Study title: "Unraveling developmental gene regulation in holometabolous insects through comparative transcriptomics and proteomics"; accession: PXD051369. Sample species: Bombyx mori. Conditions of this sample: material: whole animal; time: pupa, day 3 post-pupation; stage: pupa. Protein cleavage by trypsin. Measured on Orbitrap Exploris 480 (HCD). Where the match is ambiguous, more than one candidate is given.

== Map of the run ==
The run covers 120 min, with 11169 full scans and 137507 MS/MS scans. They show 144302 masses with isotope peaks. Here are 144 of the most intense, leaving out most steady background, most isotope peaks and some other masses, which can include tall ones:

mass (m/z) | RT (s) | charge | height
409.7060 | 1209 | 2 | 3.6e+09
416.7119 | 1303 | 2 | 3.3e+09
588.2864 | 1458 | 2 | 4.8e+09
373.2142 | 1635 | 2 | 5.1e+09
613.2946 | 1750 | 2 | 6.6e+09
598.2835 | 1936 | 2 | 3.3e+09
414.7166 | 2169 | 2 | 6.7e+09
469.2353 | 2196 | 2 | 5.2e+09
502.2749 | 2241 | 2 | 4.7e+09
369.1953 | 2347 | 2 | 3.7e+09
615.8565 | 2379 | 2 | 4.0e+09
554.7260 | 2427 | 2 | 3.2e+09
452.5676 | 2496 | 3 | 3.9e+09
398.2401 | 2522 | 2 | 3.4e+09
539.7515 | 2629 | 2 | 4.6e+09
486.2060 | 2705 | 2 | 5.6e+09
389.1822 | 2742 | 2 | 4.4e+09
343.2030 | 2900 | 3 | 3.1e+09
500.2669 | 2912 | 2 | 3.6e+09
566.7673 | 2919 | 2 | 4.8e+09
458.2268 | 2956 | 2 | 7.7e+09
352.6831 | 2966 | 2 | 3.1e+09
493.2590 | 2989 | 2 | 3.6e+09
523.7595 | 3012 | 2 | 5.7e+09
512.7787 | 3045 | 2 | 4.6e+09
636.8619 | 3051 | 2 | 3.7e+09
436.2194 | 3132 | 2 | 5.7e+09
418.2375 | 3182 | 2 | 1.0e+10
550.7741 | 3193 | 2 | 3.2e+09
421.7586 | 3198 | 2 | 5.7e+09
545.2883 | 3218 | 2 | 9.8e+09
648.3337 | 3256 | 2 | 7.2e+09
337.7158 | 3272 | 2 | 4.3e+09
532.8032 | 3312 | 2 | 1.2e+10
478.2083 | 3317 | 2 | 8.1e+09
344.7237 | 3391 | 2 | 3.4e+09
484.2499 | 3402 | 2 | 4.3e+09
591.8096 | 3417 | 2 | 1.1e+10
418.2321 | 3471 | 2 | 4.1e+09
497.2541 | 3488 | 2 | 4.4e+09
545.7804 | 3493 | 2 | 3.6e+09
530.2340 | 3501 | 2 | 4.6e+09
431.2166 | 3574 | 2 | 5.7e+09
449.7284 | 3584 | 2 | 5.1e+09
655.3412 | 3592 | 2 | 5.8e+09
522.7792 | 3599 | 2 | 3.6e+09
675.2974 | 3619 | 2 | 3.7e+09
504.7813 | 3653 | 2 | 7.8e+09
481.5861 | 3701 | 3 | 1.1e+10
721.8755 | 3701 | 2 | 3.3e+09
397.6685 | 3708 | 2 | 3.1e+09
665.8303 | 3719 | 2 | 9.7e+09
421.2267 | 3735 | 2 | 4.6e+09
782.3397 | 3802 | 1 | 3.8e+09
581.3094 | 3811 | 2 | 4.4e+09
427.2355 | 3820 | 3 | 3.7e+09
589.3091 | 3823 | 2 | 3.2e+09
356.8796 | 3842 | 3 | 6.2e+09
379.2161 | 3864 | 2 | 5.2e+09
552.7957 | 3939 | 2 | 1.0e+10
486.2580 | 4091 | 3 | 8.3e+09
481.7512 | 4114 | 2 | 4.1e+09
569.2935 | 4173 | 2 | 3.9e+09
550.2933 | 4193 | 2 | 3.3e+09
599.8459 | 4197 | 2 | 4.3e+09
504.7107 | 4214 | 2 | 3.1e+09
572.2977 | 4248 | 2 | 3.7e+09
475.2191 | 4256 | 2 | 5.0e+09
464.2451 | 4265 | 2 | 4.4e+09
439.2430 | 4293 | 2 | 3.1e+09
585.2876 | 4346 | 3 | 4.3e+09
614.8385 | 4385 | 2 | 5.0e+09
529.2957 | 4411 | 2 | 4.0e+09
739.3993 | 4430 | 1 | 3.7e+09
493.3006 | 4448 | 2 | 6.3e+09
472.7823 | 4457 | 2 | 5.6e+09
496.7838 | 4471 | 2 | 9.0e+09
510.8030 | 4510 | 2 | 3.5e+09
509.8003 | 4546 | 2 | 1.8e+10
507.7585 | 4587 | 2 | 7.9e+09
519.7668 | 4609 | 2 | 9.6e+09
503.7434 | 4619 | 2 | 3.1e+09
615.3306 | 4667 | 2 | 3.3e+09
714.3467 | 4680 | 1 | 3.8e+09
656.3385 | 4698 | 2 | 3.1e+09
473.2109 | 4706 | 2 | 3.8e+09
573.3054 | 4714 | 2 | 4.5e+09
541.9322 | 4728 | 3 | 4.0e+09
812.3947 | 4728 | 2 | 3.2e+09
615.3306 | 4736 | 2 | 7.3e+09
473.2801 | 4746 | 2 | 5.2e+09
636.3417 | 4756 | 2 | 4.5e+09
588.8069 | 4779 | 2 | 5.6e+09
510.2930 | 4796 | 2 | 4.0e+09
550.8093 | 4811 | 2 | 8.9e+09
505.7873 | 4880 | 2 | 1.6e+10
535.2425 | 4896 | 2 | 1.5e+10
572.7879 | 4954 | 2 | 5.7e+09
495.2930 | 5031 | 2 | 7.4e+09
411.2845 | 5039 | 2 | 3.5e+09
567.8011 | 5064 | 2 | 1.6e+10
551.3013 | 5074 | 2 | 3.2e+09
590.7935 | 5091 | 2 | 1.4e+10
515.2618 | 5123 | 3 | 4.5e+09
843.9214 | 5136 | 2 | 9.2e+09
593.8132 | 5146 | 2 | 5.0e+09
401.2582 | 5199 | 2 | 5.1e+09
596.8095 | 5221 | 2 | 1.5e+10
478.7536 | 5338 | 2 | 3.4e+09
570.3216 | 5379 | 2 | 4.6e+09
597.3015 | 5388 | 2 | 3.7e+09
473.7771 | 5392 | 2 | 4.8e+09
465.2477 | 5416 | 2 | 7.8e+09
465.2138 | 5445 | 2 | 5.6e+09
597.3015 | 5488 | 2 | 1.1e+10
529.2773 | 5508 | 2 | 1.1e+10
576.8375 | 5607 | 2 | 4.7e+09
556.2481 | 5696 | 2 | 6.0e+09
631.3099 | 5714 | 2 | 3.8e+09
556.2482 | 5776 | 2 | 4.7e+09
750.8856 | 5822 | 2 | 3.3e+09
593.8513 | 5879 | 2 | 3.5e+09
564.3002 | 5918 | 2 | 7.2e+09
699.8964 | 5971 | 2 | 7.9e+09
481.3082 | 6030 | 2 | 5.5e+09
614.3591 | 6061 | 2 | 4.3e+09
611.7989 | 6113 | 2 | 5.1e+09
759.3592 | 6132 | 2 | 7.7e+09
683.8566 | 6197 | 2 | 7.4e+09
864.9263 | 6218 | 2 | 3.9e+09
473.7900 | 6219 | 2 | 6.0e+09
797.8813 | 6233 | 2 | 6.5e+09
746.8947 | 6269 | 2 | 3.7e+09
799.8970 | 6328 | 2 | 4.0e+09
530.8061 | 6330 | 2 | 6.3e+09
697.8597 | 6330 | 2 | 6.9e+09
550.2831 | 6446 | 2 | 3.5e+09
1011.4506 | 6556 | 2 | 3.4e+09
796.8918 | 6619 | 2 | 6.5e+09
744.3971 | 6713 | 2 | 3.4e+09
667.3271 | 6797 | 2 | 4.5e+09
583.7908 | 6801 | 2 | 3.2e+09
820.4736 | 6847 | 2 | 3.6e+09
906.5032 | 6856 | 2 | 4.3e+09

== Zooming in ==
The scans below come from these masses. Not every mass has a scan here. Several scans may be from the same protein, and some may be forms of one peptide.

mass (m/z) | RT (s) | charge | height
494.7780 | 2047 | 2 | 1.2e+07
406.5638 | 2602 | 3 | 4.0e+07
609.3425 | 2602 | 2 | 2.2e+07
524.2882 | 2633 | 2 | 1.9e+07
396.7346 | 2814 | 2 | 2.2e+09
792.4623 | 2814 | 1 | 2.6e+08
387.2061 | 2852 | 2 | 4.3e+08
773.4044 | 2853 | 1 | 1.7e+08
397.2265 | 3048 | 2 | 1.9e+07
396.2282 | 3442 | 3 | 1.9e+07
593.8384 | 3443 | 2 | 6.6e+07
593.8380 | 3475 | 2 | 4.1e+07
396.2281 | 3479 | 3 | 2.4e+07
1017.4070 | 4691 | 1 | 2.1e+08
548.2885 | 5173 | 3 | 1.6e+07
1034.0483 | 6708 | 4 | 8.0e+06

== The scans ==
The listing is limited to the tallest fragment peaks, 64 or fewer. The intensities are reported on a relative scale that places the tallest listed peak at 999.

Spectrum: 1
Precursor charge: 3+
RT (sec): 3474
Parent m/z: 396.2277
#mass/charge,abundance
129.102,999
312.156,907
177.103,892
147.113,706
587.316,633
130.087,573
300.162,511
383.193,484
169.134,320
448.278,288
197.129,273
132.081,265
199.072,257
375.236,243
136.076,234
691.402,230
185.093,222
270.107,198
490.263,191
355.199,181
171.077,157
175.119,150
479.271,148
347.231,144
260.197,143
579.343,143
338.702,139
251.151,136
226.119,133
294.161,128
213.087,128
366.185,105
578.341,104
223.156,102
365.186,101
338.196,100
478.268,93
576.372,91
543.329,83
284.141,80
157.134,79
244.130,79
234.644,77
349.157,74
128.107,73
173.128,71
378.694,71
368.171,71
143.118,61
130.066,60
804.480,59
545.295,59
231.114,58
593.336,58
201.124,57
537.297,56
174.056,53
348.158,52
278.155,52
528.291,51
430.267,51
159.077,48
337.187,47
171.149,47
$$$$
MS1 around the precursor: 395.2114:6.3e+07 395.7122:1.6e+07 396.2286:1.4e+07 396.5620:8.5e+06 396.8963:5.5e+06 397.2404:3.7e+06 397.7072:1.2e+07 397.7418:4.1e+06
Fragment annotation:
- y1 +K, 147.11
- y2 +L, 260.20
- y3 +S, 347.23
- y4 +T, 448.28
- y5 +K, 576.37
- y6 +D, 691.40
- y7 +I, 804.48
- b2 +(+26)-LG, 197.13
- b3 +D, 312.16
- b4 +A, 383.19
- y1-H2O, 129.10
- y1-NH3, 130.09
- y4-H2O, 430.27
- b4-H2O, 365.19
- b5-H2O, 478.27
- a2, 169.13
- a4, 355.20
Top candidate: (+26)-LGDAIDKTSLK 0.85

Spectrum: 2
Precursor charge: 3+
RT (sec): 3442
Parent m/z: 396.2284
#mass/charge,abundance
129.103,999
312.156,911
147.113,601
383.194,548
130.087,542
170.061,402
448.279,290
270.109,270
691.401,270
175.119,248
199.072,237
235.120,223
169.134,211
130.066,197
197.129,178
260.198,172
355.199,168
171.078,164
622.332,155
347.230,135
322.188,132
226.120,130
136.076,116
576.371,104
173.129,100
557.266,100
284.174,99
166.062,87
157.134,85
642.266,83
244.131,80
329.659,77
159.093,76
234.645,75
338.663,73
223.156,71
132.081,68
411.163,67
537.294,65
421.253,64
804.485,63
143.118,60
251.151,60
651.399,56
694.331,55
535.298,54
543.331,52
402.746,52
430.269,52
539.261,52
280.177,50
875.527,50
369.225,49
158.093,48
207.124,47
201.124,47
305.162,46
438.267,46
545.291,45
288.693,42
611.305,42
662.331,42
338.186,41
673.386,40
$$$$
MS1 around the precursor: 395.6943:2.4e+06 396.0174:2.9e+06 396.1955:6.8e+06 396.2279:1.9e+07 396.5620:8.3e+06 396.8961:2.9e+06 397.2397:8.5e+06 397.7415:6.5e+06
The same precursor as scan 1. Recurring here: that scan's b4, y1, y2, y3, y4, y5, y6 and y7.
Fragment annotation:
- y1 +K, 147.11
- y2 +L, 260.20
- y3 +S, 347.23
- y4 +T, 448.28
- y5 +K, 576.37
- y5++, 288.69
- y6 +D, 691.40
- y7 +I, 804.49
- y7++, 402.75
- y8 +A, 875.53
- y8++, 438.27
- b2 +(+26)-LG, 197.13
- b3 +D, 312.16
- b4 +A, 383.19
- b6 +ID, 611.31
- y1-H2O, 129.10
- y1-NH3, 130.09
- y4-H2O, 430.27
- y5-NH3++, 280.18
- y6-H2O, 673.39
- a2, 169.13
- a4, 355.20
- int. SL-CO, 173.13
- int. SL, 201.12
- int. DK, 244.13
Top candidate: (+26)-LGDAIDKTSLK 0.90

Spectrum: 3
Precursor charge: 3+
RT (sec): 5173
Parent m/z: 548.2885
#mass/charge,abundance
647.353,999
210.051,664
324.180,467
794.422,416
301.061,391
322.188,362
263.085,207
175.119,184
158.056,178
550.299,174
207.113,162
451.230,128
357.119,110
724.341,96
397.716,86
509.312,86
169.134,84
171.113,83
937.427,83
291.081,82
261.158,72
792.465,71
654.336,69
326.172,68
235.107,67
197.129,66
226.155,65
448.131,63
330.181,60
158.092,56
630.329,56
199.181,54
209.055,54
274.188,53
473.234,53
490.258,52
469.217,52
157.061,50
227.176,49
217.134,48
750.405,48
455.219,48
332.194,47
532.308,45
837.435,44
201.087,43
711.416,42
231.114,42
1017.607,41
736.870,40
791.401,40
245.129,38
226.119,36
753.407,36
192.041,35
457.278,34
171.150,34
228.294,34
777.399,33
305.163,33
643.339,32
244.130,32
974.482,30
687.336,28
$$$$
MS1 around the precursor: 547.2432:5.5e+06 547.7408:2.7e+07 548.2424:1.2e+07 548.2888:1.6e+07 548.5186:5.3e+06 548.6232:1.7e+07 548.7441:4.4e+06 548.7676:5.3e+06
Fragment annotation:
- y2 +NK, 261.16
- y3 +A, 332.19
- y5 +TV, 532.31
- y7 +FL, 792.47
- y9 +PK, 1017.61
- y9++, 509.31
- b2 +YA, 235.11
- y2-NH3, 244.13
- a2, 207.11
Top candidate: YAEFDPKFLTVANK 0.90

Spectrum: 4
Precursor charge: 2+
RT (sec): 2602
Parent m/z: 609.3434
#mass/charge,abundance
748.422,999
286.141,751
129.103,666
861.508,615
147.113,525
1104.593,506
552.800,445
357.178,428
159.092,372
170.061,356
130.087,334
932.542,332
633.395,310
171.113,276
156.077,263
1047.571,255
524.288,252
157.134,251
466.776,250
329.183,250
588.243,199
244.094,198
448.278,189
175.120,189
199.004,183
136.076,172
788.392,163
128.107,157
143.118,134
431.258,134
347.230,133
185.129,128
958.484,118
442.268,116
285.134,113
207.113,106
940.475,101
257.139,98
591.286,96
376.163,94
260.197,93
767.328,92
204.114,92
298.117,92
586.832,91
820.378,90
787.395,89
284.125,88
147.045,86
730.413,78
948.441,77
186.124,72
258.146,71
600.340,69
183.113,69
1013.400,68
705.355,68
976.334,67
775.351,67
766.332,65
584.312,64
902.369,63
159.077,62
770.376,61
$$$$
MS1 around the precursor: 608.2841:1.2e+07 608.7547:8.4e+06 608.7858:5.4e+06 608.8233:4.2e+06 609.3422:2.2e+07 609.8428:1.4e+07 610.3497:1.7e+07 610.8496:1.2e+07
Against scan 2, the neutral mass is about 31.01 Da heavier. The peaks in common include scan 2's y1, y2, y3 and y4.
Fragment annotation:
- y1 +K, 147.11
- y2 +L, 260.20
- y3 +S, 347.23
- y4 +T, 448.28
- y5 +K(cam), 633.40
- y6 +D, 748.42
- y7 +I, 861.51
- y7++, 431.26
- y8 +A, 932.54
- y8++, 466.78
- y9 +D, 1047.57
- y9++, 524.29
- y10 +G, 1104.59
- y10++, 552.80
- b2 +LG, 171.11
- b3 +D, 286.14
- b4 +A, 357.18
- b9, 958.48
- y1-H2O, 129.10
- y1-NH3, 130.09
- y6-H2O, 730.41
- b9-H2O, 940.48
- a2, 143.12
- a3, 258.15
- a4, 329.18
- p-H2O++, 600.34
- int. AI-CO, 157.13
- int. AI, 185.13
- int. GDA, 244.09
Top candidate: LGDAIDK(cam)TSLK 0.90

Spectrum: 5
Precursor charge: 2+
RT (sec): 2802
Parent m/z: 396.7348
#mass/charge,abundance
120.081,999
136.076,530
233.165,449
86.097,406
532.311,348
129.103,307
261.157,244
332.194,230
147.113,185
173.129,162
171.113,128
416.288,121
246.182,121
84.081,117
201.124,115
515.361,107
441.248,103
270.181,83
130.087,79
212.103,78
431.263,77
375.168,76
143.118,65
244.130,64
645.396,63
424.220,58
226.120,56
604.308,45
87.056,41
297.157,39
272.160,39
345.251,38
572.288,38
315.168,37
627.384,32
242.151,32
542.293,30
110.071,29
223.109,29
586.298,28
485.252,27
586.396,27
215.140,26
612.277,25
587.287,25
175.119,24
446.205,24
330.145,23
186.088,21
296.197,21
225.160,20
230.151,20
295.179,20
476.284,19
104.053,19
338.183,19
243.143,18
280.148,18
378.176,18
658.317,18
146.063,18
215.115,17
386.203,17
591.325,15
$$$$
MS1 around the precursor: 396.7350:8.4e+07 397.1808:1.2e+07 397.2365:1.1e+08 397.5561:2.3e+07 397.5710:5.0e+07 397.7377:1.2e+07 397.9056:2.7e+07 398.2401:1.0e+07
Fragment annotation:
- y1 +K, 147.11
- y3 +AN, 332.19
- y4 +V, 431.26
- y6 +LT, 645.40
- b2 +FL, 261.16
- b5 +TVA, 532.31
- y1-H2O, 129.10
- y1-NH3, 130.09
- y2-NH3, 244.13
- y3-NH3, 315.17
- y6-H2O, 627.38
- a2, 233.17
- int. VA-CO, 143.12
- int. VA, 171.11
- int. TV-CO, 173.13
- int. AN, 186.09
- int. TV, 201.12
- int. LT, 215.14
- int. TVA, 272.16
- int. TVAN, 386.20
- imm. K-NH3, 84.08
- imm. L/I, 86.10
- imm. N, 87.06
- imm. F, 120.08
Top candidate: FLTVANK 0.99
Probably mixed in: KTPNYAVAVVK [z=3] - b2 230.15, y2 246.18, y3 345.25, y4 416.29, b4 441.25, y6 586.40, b5 604.31

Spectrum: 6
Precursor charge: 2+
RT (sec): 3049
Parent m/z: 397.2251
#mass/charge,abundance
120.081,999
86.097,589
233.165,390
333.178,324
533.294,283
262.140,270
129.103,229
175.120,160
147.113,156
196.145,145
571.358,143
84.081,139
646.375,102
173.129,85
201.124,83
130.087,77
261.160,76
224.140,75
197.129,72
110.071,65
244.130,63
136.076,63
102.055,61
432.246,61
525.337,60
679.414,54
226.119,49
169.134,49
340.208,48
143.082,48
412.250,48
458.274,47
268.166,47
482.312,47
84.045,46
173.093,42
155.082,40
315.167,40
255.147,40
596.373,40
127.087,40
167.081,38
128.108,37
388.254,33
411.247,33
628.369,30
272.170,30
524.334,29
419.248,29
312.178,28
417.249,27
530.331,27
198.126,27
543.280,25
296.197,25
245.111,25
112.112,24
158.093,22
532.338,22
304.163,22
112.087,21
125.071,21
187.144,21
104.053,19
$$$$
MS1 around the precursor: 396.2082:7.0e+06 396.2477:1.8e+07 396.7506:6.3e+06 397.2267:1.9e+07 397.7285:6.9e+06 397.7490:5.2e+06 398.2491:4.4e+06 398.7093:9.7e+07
Compared with scan 5, this peptide measures about 0.98 Da heavier. Shared peaks include that scan's b2 and y1. Shifted by that mass: scan 5's y3 to 333.18, y4 to 432.25, y6 to 646.38.
Fragment annotation:
- y1 +K, 147.11
- y2 +N(deam), 262.14
- y3 +A, 333.18
- y4 +V, 432.25
- y5 +T, 533.29
- y6 +L, 646.38
- b2 +FL, 261.16
- y1-H2O, 129.10
- y1-NH3, 130.09
- y2-H2O, 244.13
- y2-NH3, 245.11
- y3-H2O, 315.17
- y6-H2O, 628.37
- a2, 233.17
- int. TV-CO, 173.13
- int. TV, 201.12
- imm. K-NH3, 84.08
- imm. L/I, 86.10
- imm. F, 120.08
Top candidate: FLTVAN(deam)K 0.99

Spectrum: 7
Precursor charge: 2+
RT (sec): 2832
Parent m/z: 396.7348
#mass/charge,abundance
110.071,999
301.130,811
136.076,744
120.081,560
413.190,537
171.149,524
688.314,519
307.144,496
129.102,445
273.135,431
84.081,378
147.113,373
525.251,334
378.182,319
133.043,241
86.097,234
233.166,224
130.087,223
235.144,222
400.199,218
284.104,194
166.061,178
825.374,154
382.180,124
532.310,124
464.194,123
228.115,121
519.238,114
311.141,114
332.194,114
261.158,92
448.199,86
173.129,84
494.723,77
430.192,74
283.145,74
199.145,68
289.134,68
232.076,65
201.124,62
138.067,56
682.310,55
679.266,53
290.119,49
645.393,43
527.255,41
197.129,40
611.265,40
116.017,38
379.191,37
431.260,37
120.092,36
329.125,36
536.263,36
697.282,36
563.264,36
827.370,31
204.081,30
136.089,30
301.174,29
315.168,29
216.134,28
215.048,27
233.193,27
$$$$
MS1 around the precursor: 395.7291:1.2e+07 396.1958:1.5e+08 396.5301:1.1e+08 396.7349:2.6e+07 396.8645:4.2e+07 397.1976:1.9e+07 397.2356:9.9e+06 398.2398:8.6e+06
Same precursor as scan 5. Shared peaks include scan 5's b2, b5, y1, y3, y4 and y6.
Fragment annotation:
- y1 +K, 147.11
- y3 +AN, 332.19
- y4 +V, 431.26
- y4++, 216.13
- y6 +LT, 645.39
- b2 +FL, 261.16
- b5 +TVA, 532.31
- y1-H2O, 129.10
- y1-NH3, 130.09
- y3-NH3, 315.17
- a2, 233.17
- imm. K-NH3, 84.08
- imm. L/I, 86.10
- imm. F, 120.08
Top candidate: FLTVANK 0.98

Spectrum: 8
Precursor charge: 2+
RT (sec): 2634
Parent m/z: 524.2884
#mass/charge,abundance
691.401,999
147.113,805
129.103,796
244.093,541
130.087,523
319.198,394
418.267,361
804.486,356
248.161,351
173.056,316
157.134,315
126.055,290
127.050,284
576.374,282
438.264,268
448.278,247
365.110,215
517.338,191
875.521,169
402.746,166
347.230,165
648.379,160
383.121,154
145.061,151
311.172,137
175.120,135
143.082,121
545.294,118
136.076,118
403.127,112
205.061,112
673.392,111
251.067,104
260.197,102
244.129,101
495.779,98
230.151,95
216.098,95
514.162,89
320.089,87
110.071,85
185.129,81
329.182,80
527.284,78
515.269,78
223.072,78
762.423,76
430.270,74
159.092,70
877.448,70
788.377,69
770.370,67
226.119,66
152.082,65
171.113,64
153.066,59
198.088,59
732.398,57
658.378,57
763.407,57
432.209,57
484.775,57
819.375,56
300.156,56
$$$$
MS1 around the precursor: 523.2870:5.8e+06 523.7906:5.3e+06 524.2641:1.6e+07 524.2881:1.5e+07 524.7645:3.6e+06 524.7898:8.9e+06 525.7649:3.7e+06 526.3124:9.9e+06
Against scan 4, the neutral mass is about 170.11 Da lighter. The peaks in common include that scan's y1, y2, y3 and y4. Moved by the same mass: scan 4's b9 to 788.38 (b8 here), y7 to 691.40 (y6 here).
Fragment annotation:
- y1 +K, 147.11
- y2 +L, 260.20
- y3 +S, 347.23
- y4 +T, 448.28
- y5 +K, 576.37
- y6 +D, 691.40
- y7 +I, 804.49
- y7++, 402.75
- y8 +A, 875.52
- y8++, 438.26
- y9++ +D, 495.78
- b2 +GD, 173.06
- b3 +A, 244.09
- b8, 788.38
- y1-H2O, 129.10
- y1-NH3, 130.09
- y4-H2O, 430.27
- y6-H2O, 673.39
- b8-H2O, 770.37
- a2, 145.06
- a3, 216.10
- int. AI-CO, 157.13
- int. AI, 185.13
- int. KT, 230.15
- int. DK, 244.13
- int. DAI, 300.16
- int. DKTS, 432.21
Top candidate: GDAIDKTSLK 0.99

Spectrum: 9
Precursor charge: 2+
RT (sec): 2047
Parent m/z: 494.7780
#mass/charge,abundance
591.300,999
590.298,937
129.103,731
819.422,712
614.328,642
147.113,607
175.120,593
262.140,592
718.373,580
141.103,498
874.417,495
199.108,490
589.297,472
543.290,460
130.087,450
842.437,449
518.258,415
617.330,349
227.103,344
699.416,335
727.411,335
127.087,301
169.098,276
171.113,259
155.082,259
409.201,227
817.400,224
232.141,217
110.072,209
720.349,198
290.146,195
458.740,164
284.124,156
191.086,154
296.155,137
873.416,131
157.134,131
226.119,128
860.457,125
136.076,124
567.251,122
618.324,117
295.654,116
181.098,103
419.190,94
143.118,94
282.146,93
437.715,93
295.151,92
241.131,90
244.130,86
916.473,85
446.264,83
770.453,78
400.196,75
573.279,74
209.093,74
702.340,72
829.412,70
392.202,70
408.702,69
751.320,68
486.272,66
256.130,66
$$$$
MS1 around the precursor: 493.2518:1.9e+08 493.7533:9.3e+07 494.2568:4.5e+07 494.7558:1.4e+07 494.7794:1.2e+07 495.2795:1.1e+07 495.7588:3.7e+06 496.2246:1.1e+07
Fragment annotation:
- y1 +K, 147.11
- y2 +D, 262.14
- y4 +AI, 446.26
- b5, 543.29
- b6 +A, 614.33
- b7 +I, 727.41
- b8 +D, 842.44
- y1-H2O, 129.10
- y1-NH3, 130.09
- y2-H2O, 244.13
- b2-NH3, 241.13
- a7, 699.42
Top candidate: TRLGDAIDK 0.90

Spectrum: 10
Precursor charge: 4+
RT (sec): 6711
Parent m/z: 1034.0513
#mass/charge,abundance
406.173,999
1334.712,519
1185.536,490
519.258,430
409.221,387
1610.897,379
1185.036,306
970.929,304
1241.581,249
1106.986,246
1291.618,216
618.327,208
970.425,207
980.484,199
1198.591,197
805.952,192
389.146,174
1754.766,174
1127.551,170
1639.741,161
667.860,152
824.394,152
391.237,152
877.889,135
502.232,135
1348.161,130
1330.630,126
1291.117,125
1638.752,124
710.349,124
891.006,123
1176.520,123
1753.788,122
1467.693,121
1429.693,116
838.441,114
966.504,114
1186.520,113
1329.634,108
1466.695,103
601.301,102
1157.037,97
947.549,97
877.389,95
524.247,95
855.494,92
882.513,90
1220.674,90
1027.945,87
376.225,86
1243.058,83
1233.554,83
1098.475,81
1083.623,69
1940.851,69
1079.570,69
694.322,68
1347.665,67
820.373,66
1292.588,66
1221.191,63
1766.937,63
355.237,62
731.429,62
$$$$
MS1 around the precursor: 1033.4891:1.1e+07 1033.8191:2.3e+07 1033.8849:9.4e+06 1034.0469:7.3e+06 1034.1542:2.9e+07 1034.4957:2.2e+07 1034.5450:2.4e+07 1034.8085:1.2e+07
Fragment annotation:
- y3 +PFK, 391.24
- y8, 882.51
- y15, 1610.90
- y15++, 805.95
- y16++ +V, 855.49
- y17++ +A, 891.01
- y18++ +I, 947.55
- b6, 694.32
Top candidate: AFQEAFVKVDEEGATAGAFTGLIAVPTSSLSRPPPSLPFK 0.60

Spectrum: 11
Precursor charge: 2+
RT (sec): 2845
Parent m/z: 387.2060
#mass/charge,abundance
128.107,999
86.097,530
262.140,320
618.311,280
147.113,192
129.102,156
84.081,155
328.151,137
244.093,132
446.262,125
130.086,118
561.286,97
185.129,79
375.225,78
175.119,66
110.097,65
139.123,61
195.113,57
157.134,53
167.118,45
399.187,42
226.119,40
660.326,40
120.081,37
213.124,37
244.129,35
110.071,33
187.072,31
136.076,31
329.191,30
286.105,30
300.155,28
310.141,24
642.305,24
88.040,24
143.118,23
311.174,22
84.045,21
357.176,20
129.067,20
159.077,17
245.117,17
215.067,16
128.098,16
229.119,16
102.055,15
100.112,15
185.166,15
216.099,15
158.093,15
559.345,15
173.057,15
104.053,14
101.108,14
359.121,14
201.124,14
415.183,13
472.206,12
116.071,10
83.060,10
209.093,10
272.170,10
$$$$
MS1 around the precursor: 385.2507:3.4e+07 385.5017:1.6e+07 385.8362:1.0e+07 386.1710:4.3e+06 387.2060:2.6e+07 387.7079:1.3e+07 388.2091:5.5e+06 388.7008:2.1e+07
Compared with scan 9, this peptide measures about 215.14 Da lighter. Shared peaks include that scan's y1, y2 and y4. Shifted by that mass: scan 9's b5 to 328.15 (b3 here), b6 to 399.19 (b4 here).
Fragment annotation:
- y1 +K, 147.11
- y2 +D, 262.14
- y3 +I, 375.23
- y4 +A, 446.26
- y5 +D, 561.29
- y6 +G, 618.31
- b2 +(ac)-LG, 213.12
- b3 +D, 328.15
- b4 +A, 399.19
- y1-H2O, 129.10
- y1-NH3, 130.09
- y2-H2O, 244.13
- b2-H2O, 195.11
- b3-H2O, 310.14
- a1, 128.11
- a2, 185.13
- a3, 300.16
- int. DA-CO, 159.08
- int. GD, 173.06
- int. DA, 187.07
- int. ID-CO, 201.12
- int. ID, 229.12
- int. GDA, 244.09
- int. GDAI, 357.18
- int. DAID, 415.18
- imm. K-NH3, 84.08
- imm. L/I, 86.10
- imm. D, 88.04
- imm. K, 101.11
Top candidate: (ac)-LGDAIDK 0.90

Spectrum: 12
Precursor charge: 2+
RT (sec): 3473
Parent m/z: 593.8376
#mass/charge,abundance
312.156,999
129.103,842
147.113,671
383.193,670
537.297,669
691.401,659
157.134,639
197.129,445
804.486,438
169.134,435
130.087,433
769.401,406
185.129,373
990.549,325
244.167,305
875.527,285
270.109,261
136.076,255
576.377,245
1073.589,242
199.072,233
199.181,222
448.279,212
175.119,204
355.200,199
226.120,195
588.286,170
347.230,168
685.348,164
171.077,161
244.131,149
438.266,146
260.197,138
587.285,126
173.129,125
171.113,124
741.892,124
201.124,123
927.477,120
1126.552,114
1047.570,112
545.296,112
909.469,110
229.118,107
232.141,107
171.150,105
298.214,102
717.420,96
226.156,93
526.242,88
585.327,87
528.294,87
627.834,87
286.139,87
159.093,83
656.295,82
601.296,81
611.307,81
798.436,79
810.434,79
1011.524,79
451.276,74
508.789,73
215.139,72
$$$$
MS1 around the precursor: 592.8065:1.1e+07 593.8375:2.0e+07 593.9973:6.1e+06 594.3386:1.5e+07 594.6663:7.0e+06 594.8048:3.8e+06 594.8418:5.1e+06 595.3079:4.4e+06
Fragment annotation:
- y1 +K, 147.11
- y2 +L, 260.20
- y3 +S, 347.23
- y4 +T, 448.28
- y5 +K, 576.38
- y6 +D, 691.40
- y7 +I, 804.49
- y8 +A, 875.53
- y8++, 438.27
- y9 +D, 990.55
- y10 +G, 1047.57
- b2 +(+26)-LG, 197.13
- b3 +D, 312.16
- b4 +A, 383.19
- b6 +ID, 611.31
- b9 +KTS, 927.48
- y1-H2O, 129.10
- y1-NH3, 130.09
- b9-H2O, 909.47
- a2, 169.13
- a4, 355.20
- p-NH3++, 585.33
- int. AI-CO, 157.13
- int. SL-CO, 173.13
- int. AI, 185.13
- int. SL, 201.12
- int. ID, 229.12
- int. DK, 244.13
Top candidate: (+26)-LGDAIDKTSLK 0.45

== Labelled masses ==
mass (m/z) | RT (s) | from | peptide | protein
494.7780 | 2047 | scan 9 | TRLGDAIDK | a variant or close relative of Antichymotrypsin-1 (Q03383)
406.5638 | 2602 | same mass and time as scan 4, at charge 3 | LGDAIDK(cam)TSLK | a variant or close relative of Antichymotrypsin-1 (Q03383)
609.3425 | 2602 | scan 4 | LGDAIDK(cam)TSLK | a variant or close relative of Antichymotrypsin-1 (Q03383)
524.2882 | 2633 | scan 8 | GDAIDKTSLK | a variant or close relative of Antichymotrypsin-1 (Q03383)
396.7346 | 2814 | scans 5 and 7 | FLTVANK | a variant or close relative of Antichymotrypsin-1 (Q03383)
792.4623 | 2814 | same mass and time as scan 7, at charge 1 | FLTVANK | a variant or close relative of Antichymotrypsin-1 (Q03383)
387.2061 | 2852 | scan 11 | (ac)-LGDAIDK | a variant or close relative of Antichymotrypsin-1 (Q03383)
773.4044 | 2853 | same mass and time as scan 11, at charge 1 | (ac)-LGDAIDK | a variant or close relative of Antichymotrypsin-1 (Q03383)
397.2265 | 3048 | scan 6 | FLTVAN(deam)K | a variant or close relative of Antichymotrypsin-1 (Q03383)
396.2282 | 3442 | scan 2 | (+26)-LGDAIDKTSLK | a variant or close relative of Antichymotrypsin-1 (Q03383)
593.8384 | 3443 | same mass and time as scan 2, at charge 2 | (+26)-LGDAIDKTSLK | a variant or close relative of Antichymotrypsin-1 (Q03383)
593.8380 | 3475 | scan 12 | (+26)-LGDAIDKTSLK (only a guess) | a variant or close relative of Antichymotrypsin-1 (Q03383), if the peptide is right
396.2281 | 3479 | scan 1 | (+26)-LGDAIDKTSLK | a variant or close relative of Antichymotrypsin-1 (Q03383)
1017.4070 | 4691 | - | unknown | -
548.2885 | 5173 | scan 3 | YAEFDPKFLTVANK | a variant or close relative of Antichymotrypsin-1 (Q03383)
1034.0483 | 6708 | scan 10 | AFQEAFVKVDEEGATAGAFTGLIAVPTSSLSRPPPSLPFK (uncertain) | a variant or close relative of Antichymotrypsin-1 (Q03383), if the peptide is right

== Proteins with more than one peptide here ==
- Scans 1, 2, 3, 4, 5, 6, 7, 8, 9 and 11: 6 peptides of Antichymotrypsin-1 (Q03383) or of its close relatives. Scans 10 and 12 may belong here too.